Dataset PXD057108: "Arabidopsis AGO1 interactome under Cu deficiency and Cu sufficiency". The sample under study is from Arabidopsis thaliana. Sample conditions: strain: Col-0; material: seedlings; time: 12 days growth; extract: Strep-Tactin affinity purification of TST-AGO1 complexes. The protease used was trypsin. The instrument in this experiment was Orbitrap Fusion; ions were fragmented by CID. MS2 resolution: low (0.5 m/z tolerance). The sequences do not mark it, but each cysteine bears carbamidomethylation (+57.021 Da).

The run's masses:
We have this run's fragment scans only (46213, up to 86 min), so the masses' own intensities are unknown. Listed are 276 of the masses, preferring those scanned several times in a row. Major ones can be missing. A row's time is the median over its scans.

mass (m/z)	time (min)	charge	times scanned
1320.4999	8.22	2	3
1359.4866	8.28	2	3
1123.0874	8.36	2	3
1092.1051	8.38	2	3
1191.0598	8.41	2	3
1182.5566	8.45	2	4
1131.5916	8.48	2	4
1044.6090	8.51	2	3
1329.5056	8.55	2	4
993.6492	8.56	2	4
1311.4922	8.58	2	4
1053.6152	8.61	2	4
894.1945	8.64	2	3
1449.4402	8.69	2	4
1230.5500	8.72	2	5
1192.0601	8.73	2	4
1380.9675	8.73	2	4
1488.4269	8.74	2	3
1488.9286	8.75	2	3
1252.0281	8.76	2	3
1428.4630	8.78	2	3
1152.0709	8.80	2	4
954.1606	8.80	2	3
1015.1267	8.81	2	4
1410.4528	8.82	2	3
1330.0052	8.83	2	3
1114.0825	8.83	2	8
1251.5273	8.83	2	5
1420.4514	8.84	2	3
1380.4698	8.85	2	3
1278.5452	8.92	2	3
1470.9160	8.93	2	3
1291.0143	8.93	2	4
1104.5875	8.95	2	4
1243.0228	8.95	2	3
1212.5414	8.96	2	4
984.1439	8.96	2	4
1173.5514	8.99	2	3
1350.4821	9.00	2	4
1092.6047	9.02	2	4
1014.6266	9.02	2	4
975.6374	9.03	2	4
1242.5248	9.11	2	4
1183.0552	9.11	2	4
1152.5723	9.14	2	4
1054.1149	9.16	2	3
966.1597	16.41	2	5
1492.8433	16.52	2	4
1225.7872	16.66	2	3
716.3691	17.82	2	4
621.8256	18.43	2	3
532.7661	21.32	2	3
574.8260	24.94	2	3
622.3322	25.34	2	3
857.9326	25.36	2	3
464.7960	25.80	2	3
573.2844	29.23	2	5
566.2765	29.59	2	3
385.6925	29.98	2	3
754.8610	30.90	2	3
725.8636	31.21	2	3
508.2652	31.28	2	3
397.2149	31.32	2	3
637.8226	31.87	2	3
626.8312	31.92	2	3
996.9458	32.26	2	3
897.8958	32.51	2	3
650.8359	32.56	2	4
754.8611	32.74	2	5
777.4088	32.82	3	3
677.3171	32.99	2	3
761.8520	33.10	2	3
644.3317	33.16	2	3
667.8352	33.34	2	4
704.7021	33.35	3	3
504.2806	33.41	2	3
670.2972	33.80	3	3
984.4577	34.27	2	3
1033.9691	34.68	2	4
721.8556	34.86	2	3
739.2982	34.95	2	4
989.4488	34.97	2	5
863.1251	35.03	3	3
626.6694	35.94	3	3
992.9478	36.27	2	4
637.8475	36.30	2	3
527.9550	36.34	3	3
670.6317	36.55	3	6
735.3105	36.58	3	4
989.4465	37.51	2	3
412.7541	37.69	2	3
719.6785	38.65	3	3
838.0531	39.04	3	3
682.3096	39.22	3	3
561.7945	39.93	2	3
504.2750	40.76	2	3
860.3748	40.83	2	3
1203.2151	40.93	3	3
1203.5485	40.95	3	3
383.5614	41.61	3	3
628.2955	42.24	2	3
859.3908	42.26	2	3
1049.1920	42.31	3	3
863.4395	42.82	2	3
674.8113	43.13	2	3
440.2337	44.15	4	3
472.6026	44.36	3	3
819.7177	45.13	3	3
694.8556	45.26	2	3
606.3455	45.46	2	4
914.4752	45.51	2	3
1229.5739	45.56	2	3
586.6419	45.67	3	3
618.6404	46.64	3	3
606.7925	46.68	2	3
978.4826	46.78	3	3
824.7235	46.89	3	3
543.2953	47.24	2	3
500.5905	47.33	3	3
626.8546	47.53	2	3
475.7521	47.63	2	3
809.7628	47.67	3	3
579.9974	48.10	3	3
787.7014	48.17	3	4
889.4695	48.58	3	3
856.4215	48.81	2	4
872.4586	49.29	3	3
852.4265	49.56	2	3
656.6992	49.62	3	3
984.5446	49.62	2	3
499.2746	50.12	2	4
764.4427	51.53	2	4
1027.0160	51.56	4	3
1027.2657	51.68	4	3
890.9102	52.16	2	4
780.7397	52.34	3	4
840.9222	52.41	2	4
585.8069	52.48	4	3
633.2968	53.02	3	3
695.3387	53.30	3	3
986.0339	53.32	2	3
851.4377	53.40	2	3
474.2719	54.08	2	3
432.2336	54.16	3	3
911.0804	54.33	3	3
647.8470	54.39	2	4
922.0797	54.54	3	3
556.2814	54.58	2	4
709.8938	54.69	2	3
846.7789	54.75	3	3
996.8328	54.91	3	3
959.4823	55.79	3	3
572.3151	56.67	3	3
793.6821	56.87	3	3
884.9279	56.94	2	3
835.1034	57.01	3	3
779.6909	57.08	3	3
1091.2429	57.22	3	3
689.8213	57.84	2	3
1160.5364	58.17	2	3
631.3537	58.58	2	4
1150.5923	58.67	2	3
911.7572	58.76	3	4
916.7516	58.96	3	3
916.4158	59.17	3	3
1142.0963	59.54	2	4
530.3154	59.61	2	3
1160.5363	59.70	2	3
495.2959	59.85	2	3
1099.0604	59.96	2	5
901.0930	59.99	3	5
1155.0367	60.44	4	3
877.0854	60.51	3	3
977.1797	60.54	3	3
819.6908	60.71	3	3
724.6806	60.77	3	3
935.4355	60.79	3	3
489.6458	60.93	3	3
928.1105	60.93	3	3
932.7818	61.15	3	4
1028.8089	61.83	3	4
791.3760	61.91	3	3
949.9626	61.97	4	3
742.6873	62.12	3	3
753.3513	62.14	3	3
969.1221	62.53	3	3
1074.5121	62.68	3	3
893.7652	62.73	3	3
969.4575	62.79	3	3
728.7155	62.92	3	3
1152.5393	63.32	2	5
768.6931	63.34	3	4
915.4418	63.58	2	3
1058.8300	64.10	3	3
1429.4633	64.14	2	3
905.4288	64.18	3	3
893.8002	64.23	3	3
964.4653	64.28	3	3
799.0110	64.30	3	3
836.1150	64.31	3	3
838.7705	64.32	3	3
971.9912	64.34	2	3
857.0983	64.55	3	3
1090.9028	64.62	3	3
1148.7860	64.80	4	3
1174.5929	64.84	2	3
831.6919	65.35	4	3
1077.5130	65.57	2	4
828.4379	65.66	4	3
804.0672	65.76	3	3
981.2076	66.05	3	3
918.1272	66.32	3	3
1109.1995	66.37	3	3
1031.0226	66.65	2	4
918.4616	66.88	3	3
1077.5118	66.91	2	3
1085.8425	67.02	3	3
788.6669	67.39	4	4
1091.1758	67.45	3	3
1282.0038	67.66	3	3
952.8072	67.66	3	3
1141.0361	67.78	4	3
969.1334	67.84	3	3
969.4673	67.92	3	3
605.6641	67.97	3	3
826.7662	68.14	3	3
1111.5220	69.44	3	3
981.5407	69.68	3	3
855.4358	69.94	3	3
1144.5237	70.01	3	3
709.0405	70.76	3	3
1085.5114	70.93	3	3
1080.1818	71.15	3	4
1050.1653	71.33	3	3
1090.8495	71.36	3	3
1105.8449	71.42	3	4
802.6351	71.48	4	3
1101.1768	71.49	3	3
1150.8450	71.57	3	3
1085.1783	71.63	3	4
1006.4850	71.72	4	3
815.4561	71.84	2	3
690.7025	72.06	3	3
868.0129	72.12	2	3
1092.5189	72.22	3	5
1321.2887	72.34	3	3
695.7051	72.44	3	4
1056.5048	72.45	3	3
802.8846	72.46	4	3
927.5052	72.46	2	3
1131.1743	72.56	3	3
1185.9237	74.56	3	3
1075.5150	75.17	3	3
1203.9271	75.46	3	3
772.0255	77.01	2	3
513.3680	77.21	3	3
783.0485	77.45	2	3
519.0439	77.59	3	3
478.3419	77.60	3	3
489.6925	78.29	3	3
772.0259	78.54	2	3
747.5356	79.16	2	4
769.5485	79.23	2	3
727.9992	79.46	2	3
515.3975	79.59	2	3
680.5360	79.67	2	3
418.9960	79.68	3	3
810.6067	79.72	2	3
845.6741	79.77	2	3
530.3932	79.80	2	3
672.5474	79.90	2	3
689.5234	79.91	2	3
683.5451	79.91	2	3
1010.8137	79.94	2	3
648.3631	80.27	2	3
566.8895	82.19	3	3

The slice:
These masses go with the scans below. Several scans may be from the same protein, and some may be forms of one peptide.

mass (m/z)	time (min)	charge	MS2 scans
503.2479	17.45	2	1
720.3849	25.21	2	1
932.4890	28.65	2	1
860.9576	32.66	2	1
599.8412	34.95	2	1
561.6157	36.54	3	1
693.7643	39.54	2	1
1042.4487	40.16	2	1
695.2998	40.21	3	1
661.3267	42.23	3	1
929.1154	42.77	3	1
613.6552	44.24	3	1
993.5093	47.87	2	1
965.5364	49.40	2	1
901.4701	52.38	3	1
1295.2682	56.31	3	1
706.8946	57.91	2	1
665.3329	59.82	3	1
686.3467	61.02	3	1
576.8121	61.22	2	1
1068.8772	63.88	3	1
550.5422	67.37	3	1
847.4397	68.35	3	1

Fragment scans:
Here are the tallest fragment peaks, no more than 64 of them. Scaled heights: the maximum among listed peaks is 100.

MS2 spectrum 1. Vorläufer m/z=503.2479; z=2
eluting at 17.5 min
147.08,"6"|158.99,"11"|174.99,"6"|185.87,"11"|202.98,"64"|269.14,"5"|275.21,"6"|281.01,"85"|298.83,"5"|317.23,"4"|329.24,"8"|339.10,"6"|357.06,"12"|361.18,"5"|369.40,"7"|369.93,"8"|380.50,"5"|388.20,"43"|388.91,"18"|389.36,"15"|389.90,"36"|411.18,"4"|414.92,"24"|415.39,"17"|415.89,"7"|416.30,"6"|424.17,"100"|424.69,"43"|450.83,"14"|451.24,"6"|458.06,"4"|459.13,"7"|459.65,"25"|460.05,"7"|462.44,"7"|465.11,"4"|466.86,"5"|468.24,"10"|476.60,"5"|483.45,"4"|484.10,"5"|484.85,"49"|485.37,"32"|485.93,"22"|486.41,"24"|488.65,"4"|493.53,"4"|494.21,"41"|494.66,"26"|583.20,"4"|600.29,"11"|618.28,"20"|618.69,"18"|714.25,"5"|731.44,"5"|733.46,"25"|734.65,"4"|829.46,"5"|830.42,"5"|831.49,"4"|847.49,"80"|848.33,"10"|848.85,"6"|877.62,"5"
Annotated peaks:
147.08  y1+ +K
275.21  y2+ +K
733.46  y6+
847.49  y7+ +N
424.17  y7++
459.65  y8++ +A
158.99  b2+ +SA
731.44  b7+
829.46  y7-H2O+
415.39  y7-H2O++
450.83  y8-H2O++
600.29  b6-H2O+
714.25  b7-NH3+
388.20  b4+ or y3+
618.28  b6+ or y5+
494.21  p-H2O++
734.65  y6+ isotope
848.33  y7+ isotope
Plausible peptides:
1. SANDDDLKK | confident, 99%
From: hypothetical protein (At4g28480, A0A178V4Q1)

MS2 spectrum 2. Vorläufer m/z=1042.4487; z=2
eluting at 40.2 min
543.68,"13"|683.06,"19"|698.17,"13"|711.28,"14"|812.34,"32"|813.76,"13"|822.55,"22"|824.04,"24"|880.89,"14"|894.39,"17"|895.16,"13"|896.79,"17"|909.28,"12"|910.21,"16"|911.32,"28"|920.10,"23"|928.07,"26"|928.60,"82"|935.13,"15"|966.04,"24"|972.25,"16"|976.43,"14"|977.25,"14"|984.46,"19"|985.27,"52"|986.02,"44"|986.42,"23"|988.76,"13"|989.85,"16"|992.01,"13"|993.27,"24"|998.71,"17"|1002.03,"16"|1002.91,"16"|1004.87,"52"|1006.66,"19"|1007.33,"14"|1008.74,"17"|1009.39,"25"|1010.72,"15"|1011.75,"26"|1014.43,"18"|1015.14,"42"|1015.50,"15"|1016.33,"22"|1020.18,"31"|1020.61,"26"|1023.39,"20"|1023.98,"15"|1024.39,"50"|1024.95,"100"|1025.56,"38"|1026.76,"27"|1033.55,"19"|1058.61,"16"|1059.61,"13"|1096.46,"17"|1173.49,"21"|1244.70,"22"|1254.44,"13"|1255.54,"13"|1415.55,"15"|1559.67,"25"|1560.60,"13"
Annotated peaks:
711.28  y6+
812.34  y7+ +T
1058.61  y9+ +FV
1244.70  y11+ +AD
1559.67  y14+ +SNN
1009.39  b9-NH3+
1254.44  b11-H2O+
698.17  a6+
894.39  b8-NH3+ or y8-NH3+
911.32  b8+ or y8+
1173.49  y10+ or b10+
1033.55  p-H2O++
1059.61  y9+ isotope
1255.54  b11-H2O+ isotope
1560.60  y14+ isotope
Plausible peptides:
1. EHEESNNADFVTDYTNAK | fairly confident, 90%
From: YTH domain-containing family protein (At3g13060, A0A384LL64)

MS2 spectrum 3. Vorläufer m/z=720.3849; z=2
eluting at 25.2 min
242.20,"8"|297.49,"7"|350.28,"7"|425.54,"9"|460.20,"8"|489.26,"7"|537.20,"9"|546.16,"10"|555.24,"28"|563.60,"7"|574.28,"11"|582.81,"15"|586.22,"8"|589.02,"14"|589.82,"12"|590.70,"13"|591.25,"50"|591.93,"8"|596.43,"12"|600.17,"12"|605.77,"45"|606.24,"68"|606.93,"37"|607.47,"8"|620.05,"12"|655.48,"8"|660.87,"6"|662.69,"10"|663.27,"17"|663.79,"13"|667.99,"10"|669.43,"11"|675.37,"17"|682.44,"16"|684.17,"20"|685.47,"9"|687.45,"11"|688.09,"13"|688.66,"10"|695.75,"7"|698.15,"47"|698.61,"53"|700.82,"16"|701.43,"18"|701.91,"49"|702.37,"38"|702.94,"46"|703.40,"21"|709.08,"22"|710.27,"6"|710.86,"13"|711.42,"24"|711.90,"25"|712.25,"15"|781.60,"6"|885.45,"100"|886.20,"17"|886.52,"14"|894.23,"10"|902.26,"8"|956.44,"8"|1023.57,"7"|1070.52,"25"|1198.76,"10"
Annotated peaks:
546.16  y4+
675.37  y5+ +E
885.45  y7+ +PL
956.44  y8+ +A
1070.52  y9+ +N
1198.76  y10+ +Q
663.79  y11++ +Q
242.20  b2+ +LQ
555.24  b5+ +QNA
1023.57  b9+
537.20  b5-H2O+
711.42  p-H2O++
Plausible peptides:
1. LQQNAPLEENKR | confident, 99%
From: hypothetical protein (At5g12120, A0A178U7T2)

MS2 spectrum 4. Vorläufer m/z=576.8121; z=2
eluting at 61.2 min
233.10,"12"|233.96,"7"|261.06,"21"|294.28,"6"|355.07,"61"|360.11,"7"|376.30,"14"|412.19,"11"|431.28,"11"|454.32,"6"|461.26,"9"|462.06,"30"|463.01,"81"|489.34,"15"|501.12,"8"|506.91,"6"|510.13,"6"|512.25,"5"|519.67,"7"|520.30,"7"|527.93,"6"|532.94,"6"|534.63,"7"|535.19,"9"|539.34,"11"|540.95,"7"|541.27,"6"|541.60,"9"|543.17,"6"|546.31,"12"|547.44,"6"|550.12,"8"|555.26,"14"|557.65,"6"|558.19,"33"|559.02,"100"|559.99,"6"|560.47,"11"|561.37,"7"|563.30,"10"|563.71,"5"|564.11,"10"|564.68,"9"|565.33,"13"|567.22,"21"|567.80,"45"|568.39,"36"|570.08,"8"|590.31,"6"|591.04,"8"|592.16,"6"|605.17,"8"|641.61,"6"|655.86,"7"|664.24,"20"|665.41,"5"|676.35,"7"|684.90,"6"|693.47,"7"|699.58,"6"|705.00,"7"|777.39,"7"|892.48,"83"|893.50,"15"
Annotated peaks:
563.30  y5+
664.24  y6+ +T
777.39  y7+ +L
892.48  y8+ +D
520.30  y9++ +F
261.06  b2+ +LF
376.30  b3+ +D
489.34  b4+ +L
590.31  b5+ +T
546.31  y5-NH3+
233.10  a2+
461.26  a4+
567.80  p-H2O++
665.41  y6+ isotope
893.50  y8+ isotope
Plausible peptides:
1. LFDLTSLESK | confident, 99%
From: ABC transporter B family member 29, chloroplastic (ABCB29, Q9LZB8)

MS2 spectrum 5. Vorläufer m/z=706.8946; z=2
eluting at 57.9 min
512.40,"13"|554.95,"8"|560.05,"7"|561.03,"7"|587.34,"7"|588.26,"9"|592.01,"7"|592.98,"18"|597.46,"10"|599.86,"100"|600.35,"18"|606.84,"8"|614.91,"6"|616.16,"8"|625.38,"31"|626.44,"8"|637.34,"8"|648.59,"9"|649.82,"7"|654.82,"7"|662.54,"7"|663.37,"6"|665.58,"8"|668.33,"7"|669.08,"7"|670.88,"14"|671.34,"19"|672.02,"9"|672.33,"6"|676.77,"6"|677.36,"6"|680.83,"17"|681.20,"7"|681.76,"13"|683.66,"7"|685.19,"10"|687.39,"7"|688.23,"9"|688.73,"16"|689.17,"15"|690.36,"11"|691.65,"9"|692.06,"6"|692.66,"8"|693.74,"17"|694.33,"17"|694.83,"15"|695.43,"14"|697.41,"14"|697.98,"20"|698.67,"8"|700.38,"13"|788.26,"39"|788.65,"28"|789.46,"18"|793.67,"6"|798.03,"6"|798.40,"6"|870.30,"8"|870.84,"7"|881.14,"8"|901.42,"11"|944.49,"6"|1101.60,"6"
Annotated peaks:
788.26  y7+
901.42  y8+ +I
1101.60  y10+ +EA
512.40  b5+
625.38  b6+ +I
697.98  p-H2O++
626.44  b6+ isotope
Plausible peptides:
1. VVLEAIPGEMLNK | fairly confident, 90%
From: Chitinase domain-containing protein 1 (AT9943_LOCUS14513, A0A7G2EV69)

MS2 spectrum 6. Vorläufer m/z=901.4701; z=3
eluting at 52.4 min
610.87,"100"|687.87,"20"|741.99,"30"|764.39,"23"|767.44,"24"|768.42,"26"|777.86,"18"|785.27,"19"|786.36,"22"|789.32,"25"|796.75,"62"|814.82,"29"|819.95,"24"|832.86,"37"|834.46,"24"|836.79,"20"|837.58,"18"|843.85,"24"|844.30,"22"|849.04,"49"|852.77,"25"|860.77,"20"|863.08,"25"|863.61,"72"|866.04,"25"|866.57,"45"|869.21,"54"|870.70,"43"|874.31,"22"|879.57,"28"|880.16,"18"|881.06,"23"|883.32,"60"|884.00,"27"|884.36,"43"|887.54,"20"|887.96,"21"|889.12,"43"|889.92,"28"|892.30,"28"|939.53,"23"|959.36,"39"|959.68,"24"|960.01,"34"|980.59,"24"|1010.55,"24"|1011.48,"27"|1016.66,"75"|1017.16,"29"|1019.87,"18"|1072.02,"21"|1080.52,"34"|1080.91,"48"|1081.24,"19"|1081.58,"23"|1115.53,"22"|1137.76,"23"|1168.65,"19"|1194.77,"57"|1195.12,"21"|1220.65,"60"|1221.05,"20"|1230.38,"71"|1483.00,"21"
Annotated peaks:
863.61  y7+
1010.55  y8+ +F
1220.65  y10+ +PI
610.87  y10++
789.32  y13++ +NQD
959.36  y17++
1016.66  y18++ +N
1080.91  y19++ +K
1194.77  y21++ +DI
785.27  b6+
939.53  b8+ +PG
741.99  b13++
1230.38  b21++
767.44  b6-H2O+
768.42  b6-NH3+
Plausible peptides:
1. WQDIKNPGSVNQDPIFKQYSLPK | fairly confident, 90%
From: Chlorophyll a-b binding protein 4, chloroplastic (LHCA4, P27521)

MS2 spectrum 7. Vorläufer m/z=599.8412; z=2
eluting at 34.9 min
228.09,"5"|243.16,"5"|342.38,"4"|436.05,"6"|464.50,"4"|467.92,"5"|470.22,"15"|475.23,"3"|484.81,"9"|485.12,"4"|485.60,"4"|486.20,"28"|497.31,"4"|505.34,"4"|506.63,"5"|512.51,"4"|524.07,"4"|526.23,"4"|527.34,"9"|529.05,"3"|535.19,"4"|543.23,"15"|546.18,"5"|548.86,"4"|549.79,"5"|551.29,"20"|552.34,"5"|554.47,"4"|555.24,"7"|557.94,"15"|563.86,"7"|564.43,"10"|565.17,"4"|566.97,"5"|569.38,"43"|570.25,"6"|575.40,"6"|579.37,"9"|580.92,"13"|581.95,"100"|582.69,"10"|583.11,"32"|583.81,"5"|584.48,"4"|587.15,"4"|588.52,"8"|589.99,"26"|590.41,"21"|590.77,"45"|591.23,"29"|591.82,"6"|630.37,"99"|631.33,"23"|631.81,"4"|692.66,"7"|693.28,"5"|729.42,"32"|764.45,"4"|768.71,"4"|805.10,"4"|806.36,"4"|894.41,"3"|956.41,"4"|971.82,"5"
Annotated peaks:
630.37  y6+
729.42  y7+ +V
486.20  y9++ +NK
543.23  y10++ +N
228.09  b2+ +IN
342.38  b3+ +N
470.22  b4+ +K
569.38  b5+ +V
551.29  b5-H2O+
590.77  p-H2O++
570.25  b5+ isotope
631.33  y6+ isotope
Plausible peptides:
1. INNKVPGLGMR | confident, 99%
From: Glucose-6-phosphate 1-dehydrogenase 2, chloroplastic (G6PD2, Q9FY99) (or a close relative)

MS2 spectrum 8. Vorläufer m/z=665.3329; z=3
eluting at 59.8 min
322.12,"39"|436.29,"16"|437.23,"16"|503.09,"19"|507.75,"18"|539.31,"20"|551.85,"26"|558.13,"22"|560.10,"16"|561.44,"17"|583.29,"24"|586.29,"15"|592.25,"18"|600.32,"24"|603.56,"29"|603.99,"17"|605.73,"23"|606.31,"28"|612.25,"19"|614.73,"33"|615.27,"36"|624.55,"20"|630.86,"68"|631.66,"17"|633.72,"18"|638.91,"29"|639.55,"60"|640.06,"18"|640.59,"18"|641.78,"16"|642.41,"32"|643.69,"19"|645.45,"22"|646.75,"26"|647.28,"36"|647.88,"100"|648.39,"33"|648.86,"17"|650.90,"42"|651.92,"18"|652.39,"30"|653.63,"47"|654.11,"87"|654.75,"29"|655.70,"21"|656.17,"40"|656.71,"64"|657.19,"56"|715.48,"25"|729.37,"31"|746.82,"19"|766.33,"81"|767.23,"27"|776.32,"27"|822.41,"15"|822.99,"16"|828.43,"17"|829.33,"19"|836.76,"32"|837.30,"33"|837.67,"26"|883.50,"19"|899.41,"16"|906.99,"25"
Annotated peaks:
322.12  y2+ +FR
437.23  y3+ +D
652.39  y5+ +NT
766.33  y6+ +N
586.29  b6+
715.48  b7+ +E
899.41  b9+ +AI
507.75  b10++ +D
615.27  b12++ +TL
837.30  b16++
767.23  y6+ isotope
Plausible peptides:
1. SKDLAAEAIDTLNNTDFR | confident, 99%
From: RRM domain-containing protein (C24_LOCUS15513, A0A5S9XK88)

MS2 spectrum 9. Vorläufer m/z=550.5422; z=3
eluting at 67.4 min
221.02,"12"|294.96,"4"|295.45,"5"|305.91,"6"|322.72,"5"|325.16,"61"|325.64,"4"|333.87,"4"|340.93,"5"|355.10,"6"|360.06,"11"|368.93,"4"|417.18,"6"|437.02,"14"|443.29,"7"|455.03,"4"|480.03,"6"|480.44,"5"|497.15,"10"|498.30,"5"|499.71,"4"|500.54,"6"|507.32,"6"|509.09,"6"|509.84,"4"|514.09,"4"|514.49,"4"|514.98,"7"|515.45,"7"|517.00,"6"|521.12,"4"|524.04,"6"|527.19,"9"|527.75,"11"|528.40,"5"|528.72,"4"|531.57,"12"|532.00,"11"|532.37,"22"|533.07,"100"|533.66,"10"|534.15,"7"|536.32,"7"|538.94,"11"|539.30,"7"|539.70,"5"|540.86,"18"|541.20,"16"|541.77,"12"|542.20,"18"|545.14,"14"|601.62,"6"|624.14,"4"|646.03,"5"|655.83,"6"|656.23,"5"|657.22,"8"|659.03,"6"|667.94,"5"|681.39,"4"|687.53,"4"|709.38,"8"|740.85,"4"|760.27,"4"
Annotated peaks: none made
Plausible peptides: not identified

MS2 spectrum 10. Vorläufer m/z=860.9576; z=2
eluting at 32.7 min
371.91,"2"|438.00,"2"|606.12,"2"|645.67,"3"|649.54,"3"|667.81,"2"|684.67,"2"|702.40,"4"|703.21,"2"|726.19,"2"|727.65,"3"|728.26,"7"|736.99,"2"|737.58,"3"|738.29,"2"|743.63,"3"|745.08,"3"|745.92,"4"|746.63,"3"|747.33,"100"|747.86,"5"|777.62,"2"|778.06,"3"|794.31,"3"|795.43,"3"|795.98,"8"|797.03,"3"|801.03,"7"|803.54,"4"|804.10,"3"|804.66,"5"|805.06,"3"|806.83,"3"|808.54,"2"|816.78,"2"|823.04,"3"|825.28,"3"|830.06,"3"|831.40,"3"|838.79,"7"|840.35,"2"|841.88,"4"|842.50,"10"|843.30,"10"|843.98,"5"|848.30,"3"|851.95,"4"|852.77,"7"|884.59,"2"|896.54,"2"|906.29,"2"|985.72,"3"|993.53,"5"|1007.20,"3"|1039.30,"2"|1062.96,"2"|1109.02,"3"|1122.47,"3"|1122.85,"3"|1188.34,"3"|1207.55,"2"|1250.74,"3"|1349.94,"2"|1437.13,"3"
Annotated peaks:
649.54  y7+
993.53  y11+
1122.47  y12+ +E
1250.74  y13+ +K
985.72  b10+
896.54  b9-H2O+
Plausible peptides:
1. NAVSVKESVASSSSGALK | fairly confident, 90%
From: Phospho-2-dehydro-3-deoxyheptonate aldolase 1, chloroplastic (DHS1, P29976)

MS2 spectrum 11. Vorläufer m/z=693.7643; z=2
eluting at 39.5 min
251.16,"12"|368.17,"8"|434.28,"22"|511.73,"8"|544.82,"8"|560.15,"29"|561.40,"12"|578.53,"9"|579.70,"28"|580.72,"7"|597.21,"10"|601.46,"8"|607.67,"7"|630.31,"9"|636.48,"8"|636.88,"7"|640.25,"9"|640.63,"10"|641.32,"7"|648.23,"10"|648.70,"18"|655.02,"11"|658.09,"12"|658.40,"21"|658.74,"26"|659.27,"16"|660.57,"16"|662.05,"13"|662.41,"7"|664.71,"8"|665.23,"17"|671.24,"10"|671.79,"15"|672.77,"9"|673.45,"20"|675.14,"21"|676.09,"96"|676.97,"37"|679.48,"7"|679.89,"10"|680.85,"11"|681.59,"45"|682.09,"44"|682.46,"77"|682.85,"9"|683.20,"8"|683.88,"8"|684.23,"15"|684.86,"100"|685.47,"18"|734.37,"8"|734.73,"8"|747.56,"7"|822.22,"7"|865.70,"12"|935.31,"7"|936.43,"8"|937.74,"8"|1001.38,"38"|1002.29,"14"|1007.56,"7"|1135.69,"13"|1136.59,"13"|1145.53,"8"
Annotated peaks: none made
Plausible peptides: unknown

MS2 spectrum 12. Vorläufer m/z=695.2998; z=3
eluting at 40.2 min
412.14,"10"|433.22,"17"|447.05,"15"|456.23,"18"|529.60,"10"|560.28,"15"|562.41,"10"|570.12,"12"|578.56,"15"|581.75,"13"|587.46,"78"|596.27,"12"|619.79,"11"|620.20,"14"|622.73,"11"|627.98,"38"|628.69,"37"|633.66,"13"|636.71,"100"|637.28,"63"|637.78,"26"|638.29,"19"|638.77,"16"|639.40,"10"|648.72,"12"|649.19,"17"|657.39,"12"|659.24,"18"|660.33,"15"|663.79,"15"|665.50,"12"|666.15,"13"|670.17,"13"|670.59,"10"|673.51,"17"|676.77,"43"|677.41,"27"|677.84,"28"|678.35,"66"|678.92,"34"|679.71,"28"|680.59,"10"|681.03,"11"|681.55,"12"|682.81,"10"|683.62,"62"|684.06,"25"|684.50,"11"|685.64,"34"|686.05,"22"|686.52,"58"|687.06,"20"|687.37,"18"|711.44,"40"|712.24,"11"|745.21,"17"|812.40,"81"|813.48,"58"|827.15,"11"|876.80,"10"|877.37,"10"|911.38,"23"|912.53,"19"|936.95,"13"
Annotated peaks:
433.22  y4+
596.27  y5+ +Y
711.44  y6+ +D
812.40  y7+ +T
622.73  y11++
636.71  b11++
876.80  b15++
456.23  b8++ or y8++
587.46  y10++ or b10++
911.38  y8+ or b8+
Plausible peptides:
1. EHEESNNADFVTDYTNAK | confident, 99%
From: YTH domain-containing family protein (At3g13060, A0A384LL64)

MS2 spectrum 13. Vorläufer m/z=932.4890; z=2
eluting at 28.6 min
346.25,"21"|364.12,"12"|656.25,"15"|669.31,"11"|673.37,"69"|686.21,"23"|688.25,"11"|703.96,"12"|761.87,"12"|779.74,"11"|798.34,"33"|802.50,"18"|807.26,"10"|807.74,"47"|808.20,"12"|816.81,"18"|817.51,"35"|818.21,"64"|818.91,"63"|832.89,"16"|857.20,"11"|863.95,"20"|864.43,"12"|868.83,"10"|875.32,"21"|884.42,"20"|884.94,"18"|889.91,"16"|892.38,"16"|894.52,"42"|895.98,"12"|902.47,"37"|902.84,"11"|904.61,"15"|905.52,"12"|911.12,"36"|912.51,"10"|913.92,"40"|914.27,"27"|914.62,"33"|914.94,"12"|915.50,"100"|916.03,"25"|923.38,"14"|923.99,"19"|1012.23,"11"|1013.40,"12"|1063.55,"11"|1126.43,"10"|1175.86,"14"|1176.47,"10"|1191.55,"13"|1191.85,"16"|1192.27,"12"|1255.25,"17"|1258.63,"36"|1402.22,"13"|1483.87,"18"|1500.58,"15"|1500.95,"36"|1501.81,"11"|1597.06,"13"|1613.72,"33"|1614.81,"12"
Annotated peaks:
673.37  y6+
915.50  y8+ +NK
1258.63  y11+ +NND
1500.95  y13+ +LE
1613.72  y14+ +I
807.74  y14++
863.95  y15++ +I
364.12  b3+ +HII
1063.55  b9+
1191.55  b10+ +K
656.25  y6-NH3+
346.25  b3-H2O+
817.51  b7-NH3+
923.38  p-H2O++
1501.81  y13+ isotope
1614.81  y14+ isotope
Plausible peptides:
1. HIILENNDNKPVTNSR | fairly confident, 90%
From: YTH domain-containing family protein (At3g13060, A0A384LL64)

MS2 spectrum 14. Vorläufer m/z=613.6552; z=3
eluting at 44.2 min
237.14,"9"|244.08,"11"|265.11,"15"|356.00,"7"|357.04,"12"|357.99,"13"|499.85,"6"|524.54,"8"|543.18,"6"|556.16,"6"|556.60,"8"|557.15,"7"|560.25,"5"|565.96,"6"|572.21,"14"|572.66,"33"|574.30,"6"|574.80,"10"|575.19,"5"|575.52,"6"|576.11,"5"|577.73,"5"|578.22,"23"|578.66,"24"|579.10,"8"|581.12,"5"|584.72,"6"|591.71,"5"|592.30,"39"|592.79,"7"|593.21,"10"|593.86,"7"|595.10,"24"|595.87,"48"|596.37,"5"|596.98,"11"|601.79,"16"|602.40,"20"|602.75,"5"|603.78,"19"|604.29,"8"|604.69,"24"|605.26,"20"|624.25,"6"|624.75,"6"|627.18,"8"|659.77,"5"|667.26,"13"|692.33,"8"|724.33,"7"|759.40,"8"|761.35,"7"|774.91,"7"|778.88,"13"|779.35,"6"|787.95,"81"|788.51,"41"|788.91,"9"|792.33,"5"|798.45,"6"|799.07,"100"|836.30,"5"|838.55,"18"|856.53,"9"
Annotated peaks:
592.30  y6+
792.33  y8+ +TV
667.26  y13++
787.95  y16++ +GAI
265.11  b2+ +YT
692.33  b7+
524.54  b10++ +VKQ
237.14  a2+
574.80  b11++ or y11++
Plausible peptides:
1. YTGAIDAVKQTVASEGTK | confident, 99%
From: Mitochondrial carnitine/acylcarnitine carrier-like protein (BOU, Q93XM7)

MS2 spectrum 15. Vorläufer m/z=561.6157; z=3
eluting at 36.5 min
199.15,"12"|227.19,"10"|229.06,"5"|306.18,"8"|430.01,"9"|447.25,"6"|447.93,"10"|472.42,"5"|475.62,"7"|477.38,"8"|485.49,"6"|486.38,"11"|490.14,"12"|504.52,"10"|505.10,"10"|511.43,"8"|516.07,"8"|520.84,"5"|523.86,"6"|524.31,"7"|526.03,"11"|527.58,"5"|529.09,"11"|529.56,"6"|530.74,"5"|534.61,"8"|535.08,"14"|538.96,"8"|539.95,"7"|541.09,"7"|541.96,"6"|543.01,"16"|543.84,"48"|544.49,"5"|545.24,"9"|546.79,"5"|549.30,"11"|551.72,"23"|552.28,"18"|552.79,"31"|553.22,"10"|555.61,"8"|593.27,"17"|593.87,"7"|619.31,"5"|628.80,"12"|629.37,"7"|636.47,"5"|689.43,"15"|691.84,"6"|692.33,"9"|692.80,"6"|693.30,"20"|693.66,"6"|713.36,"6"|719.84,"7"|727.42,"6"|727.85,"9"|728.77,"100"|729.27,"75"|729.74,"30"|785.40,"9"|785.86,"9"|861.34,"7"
Annotated peaks:
306.18  y2+ +MR
593.27  y10++
628.80  y11++ +A
693.30  y12++ +E
728.77  y13++ +A
486.38  y13+++
785.86  y14++ +L
227.19  b2+ +LL
485.49  b10++
689.43  b13++ +HRD
199.15  a2+
Plausible peptides:
1. LLAEAGADLDHRDMR | confident, 99%
From: Signal recognition particle 43 kDa protein, chloroplastic (CAO, O22265)

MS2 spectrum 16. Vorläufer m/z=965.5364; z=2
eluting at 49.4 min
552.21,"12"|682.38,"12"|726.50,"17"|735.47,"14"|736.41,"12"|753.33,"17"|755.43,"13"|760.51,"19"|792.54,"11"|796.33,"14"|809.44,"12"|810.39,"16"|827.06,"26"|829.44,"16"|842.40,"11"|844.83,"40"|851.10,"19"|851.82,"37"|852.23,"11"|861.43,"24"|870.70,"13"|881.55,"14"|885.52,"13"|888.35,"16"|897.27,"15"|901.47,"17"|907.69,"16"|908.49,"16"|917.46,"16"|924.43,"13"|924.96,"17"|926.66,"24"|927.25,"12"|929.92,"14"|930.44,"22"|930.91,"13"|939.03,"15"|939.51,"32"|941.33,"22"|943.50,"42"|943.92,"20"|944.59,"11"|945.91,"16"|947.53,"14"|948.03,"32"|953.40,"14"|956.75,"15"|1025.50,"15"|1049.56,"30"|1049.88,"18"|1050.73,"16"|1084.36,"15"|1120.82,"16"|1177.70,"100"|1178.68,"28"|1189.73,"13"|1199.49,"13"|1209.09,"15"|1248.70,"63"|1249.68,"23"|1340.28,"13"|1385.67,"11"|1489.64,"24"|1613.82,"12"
Annotated peaks:
760.51  y8+
861.43  y9+ +T
1049.56  y11+ +ST
1177.70  y13+ +GA
1248.70  y14+ +A
1489.64  y17+ +GAL
809.44  y18++ +Q
844.83  y19++ +A
682.38  b7+
753.33  b8+ +A
810.39  b9+ +G
881.55  b10+ +A
1613.82  b18+
552.21  b6-NH3+
735.47  b8-H2O+
792.54  b9-H2O+
956.75  p-H2O++
1178.68  y13+ isotope
1249.68  y14+ isotope
Plausible peptides:
1. LQAQGALAGASTTSSVVAAVK | confident, 99%
From: Mitochondrial carnitine/acylcarnitine carrier-like protein (BOU, Q93XM7)

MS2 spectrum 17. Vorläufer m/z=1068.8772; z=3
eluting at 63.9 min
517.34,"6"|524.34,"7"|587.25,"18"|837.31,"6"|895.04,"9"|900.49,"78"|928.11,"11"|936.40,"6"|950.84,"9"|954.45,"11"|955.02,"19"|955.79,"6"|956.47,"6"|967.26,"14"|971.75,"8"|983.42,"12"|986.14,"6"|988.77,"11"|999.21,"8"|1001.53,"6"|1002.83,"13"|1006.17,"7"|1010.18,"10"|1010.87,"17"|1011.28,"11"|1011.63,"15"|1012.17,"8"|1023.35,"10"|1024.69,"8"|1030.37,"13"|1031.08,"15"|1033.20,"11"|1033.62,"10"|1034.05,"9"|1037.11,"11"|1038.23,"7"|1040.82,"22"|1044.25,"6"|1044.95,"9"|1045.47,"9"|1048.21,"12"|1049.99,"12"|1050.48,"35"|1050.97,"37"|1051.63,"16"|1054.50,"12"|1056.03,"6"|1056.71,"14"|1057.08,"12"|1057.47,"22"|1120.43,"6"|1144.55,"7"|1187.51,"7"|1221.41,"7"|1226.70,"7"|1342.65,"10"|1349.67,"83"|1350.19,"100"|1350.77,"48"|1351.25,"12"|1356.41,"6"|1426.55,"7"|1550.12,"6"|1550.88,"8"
Annotated peaks:
895.04  y16++
1057.47  y19++ +PLN
1187.51  y21++ +FN
1350.19  y25++
900.49  y25+++
1045.47  b20++
1144.55  b22++ +AK
1010.87  b29+++
1226.70  y11-H2O+
1048.21  y19-H2O++
971.75  b19-H2O++
Plausible peptides:
1. GEVGYPGGIFNPLNFAPTQEAKEKELANGR at M+1 | tentative, 50%
2. something else | tentative, 50%
From: Chlorophyll a-b binding protein 4, chloroplastic (LHCA4, P27521), if the peptide is right

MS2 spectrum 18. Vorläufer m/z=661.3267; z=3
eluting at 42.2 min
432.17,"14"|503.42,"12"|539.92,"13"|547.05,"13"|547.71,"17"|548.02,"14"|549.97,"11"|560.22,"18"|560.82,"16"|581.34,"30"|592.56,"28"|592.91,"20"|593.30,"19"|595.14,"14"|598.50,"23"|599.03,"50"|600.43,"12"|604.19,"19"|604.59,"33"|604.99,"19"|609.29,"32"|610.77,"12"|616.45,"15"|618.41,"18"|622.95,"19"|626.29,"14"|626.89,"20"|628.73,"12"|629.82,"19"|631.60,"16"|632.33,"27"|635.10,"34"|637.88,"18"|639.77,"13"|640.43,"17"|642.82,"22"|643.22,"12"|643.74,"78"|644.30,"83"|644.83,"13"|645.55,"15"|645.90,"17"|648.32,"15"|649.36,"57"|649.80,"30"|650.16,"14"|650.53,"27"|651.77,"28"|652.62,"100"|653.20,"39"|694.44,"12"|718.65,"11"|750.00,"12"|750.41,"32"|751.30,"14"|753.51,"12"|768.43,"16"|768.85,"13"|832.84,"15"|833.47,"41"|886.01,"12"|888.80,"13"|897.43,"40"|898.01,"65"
Annotated peaks:
750.41  y6+
649.36  y11++
768.43  y13++ +TH
897.43  y15++ +EE
599.03  y15+++
645.55  b12++
560.22  b10++ or y4-H2O+
751.30  y6+ isotope
Plausible peptides:
1. STEETHYVTALGDQFKR | fairly confident, 90%
From: hypothetical protein (At5g12120, A0A178U7T2)

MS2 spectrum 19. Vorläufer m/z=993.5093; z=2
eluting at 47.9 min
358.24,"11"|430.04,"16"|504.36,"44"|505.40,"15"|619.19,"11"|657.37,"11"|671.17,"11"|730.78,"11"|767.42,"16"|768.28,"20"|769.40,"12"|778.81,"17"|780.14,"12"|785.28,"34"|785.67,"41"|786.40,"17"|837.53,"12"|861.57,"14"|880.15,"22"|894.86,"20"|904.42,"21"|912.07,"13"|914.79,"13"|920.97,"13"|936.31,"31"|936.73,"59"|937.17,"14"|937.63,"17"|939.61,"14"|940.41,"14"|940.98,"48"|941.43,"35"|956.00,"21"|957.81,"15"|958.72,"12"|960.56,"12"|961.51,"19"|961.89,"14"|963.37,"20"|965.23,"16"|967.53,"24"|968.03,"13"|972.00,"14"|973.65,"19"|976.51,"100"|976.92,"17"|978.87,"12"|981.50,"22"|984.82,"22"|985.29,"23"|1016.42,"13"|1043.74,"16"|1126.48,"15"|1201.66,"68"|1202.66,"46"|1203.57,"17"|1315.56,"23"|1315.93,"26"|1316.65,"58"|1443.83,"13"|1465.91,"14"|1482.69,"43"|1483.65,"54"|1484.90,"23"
Relative to scan 6, this peptide measures about 716.38 Da lighter. Recurring here: scan 6's b6+ and b8+. Moved by the same mass: scan 6's y10+ to 504.36 (y4+ here).
Annotated peaks:
504.36  y4+
619.19  y5+ +D
861.57  y7+ +NQ
960.56  y8+ +V
1201.66  y11+ +PGS
1315.93  y12+ +N
1443.83  y13+ +K
430.04  b3+ +WQD
671.17  b5+ +IK
785.67  b6+ +N
939.61  b8+ +PG
1482.69  b13+
767.42  b6-H2O+
768.28  b6-NH3+
984.82  p-H2O++
505.40  y4+ isotope
769.40  b6-NH3+ isotope
1202.66  y11+ isotope
Plausible peptides:
1. WQDIKNPGSVNQDPIFK | confident, 99%
From: Chlorophyll a-b binding protein 4, chloroplastic (LHCA4, P27521)

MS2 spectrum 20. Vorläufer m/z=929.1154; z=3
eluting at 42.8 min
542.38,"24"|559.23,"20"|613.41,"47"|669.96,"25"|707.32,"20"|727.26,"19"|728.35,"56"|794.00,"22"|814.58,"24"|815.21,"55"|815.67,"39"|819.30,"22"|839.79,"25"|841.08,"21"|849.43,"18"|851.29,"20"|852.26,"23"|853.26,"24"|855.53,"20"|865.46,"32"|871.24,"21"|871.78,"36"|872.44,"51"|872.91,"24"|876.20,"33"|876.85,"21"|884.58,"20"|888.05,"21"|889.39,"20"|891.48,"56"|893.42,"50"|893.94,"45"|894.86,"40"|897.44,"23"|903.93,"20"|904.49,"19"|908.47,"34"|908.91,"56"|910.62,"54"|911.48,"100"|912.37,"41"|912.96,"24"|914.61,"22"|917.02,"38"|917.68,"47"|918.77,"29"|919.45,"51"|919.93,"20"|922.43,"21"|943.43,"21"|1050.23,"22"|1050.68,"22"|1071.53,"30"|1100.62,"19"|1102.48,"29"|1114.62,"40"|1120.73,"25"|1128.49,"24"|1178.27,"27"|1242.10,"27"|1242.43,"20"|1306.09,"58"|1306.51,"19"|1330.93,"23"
Annotated peaks:
559.23  y4+
815.21  y6+ +QQ
943.43  y7+ +Q
1071.53  y8+ +Q
891.48  y21+++
728.35  b12++
794.00  b13++ +M
922.43  b15++ +QQ
1050.23  b17++ +QQ
1178.27  b19++ +QQ
1242.10  b20++ +Q
1306.09  b21++ +Q
542.38  y4-NH3+
727.26  b6-NH3+
669.96  b11-H2O++
613.41  b5+ or b10++
Plausible peptides:
1. LQQQDMREPVMVMQQQQQQQQR | confident, 99%
From: hypothetical protein (At5g12120, A0A178U7T2)

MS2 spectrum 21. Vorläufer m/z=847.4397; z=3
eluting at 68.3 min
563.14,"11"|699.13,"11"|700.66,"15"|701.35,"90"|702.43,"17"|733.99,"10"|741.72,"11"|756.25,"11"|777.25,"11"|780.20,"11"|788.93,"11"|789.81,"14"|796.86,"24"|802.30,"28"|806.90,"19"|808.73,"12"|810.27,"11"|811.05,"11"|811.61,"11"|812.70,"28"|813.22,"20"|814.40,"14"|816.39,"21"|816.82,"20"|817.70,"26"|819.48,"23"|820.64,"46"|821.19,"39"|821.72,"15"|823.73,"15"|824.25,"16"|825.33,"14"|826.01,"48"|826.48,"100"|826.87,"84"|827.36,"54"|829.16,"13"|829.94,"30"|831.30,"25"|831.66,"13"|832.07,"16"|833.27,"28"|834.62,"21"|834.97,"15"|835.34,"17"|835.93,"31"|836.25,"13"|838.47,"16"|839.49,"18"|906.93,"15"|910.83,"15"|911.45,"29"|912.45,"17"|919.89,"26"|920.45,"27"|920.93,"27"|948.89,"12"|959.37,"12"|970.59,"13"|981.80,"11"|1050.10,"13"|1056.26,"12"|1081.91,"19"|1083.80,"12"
Annotated peaks: none made
Plausible peptides: no confident match

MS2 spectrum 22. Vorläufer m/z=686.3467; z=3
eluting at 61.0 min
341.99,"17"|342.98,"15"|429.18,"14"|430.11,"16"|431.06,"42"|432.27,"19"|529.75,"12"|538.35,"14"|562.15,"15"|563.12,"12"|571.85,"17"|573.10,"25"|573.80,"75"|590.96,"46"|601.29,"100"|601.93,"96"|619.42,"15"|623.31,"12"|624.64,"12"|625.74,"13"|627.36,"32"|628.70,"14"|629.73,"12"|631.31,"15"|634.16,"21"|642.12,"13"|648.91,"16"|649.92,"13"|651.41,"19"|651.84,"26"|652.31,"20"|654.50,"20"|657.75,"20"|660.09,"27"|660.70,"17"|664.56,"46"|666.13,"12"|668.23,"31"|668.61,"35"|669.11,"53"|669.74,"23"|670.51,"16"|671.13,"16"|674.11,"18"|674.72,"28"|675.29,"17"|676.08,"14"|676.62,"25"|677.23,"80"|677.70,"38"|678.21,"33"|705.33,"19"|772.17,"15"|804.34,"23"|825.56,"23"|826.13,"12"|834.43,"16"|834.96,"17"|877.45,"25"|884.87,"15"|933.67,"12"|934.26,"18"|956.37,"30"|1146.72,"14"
Annotated peaks:
562.15  y6+
877.45  y9+ +DAE
627.36  y12++ +QFT
677.23  y13++ +V
705.33  b7+
804.34  b8+ +V
590.96  b11++ +QFT
834.43  b16++
884.87  b17++ +T
825.56  b16-H2O++
Plausible peptides:
1. TAGYQALVQFTDAETATAAK | fairly confident, 90%
From: Polypyrimidine tract-binding protein homolog 2 (At5g53180, Q9FGL9)

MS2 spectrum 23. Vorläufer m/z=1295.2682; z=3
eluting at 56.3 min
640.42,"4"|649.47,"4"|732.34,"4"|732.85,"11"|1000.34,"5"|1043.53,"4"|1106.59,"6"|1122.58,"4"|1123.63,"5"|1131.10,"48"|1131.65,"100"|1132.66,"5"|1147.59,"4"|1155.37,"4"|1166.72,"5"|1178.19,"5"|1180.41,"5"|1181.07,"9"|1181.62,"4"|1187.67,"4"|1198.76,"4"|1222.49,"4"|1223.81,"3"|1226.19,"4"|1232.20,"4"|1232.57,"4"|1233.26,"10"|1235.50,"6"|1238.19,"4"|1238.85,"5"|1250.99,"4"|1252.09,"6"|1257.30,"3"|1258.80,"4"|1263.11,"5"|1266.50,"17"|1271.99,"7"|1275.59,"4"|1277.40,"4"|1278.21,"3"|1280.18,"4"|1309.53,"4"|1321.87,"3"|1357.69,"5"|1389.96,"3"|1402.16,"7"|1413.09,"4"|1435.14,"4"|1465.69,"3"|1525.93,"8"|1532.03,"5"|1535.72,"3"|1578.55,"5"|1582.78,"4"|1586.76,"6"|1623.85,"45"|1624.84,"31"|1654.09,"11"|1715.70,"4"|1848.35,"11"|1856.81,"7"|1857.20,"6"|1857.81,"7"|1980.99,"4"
Annotated peaks:
640.42  y6+
1000.34  y10+
1147.59  y11+ +F
1525.93  y15+
1131.10  y23++
1266.50  y26++ +GNV
1654.09  y33++
1623.85  b15+
1848.35  y36-H2O++
1624.84  b15+ isotope
Plausible peptides:
1. AVYDQYGEEGLKGNVPPPNAATSGASYFSTGDGSSSFR | tentative, 60%
2. something else | tentative, 40%
From: hypothetical protein (At4g28480, A0A178V4Q1), if the peptide is right

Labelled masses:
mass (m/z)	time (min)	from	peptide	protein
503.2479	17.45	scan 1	SANDDDLKK	hypothetical protein (A0A178V4Q1)
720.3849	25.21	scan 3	LQQNAPLEENKR	hypothetical protein (A0A178U7T2)
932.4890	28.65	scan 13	HIILENNDNKPVTNSR	YTH domain-containing family protein (A0A384LL64)
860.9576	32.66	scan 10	NAVSVKESVASSSSGALK	DHS1
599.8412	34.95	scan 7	INNKVPGLGMR	G6PD2 (or a close relative)
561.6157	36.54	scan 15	LLAEAGADLDHRDMR	CAO
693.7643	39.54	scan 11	not assigned	-
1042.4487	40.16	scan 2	EHEESNNADFVTDYTNAK	YTH domain-containing family protein (A0A384LL64)
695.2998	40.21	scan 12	EHEESNNADFVTDYTNAK	YTH domain-containing family protein (A0A384LL64)
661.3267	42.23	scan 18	STEETHYVTALGDQFKR	hypothetical protein (A0A178U7T2)
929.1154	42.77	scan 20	LQQQDMREPVMVMQQQQQQQQR	hypothetical protein (A0A178U7T2)
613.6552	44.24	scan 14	YTGAIDAVKQTVASEGTK	BOU
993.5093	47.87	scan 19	WQDIKNPGSVNQDPIFK	LHCA4
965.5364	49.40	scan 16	LQAQGALAGASTTSSVVAAVK	BOU
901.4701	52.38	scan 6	WQDIKNPGSVNQDPIFKQYSLPK	LHCA4
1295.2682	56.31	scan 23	AVYDQYGEEGLKGNVPPPNAATSGASYFSTGDGSSSFR (uncertain)	hypothetical protein (A0A178V4Q1), if the peptide is right
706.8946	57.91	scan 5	VVLEAIPGEMLNK	Chitinase domain-containing protein 1 (A0A7G2EV69)
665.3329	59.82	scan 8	SKDLAAEAIDTLNNTDFR	RRM domain-containing protein (A0A5S9XK88)
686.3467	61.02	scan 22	TAGYQALVQFTDAETATAAK	At5g53180
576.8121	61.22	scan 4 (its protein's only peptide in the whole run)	LFDLTSLESK	ABCB29 (rests on one peptide)
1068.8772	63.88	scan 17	GEVGYPGGIFNPLNFAPTQEAKEKELANGR at M+1 (only a guess)	LHCA4, if the peptide is right
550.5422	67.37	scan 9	not assigned	-
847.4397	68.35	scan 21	not assigned	-

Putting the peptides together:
- Scans 2, 12 and 13: 2 peptides of YTH domain-containing family protein (At3g13060, A0A384LL64). These scans cover residues 382-399 and 503-518 of its 634 residues.
- Scans 3, 18 and 20: 3 peptides of hypothetical protein (At5g12120, A0A178U7T2). These scans cover residues 346-357 and 368-406 of its 619 residues.
- Scans 6 and 19: 2 peptides of Chlorophyll a-b binding protein 4, chloroplastic (LHCA4, P27521). These scans cover residues 158-180 of its 251 residues. Scan 17 may belong here too.
- Scans 14 and 16: 2 peptides of Mitochondrial carnitine/acylcarnitine carrier-like protein (BOU, Q93XM7). These scans cover residues 46-63 and 132-152 of its 300 residues.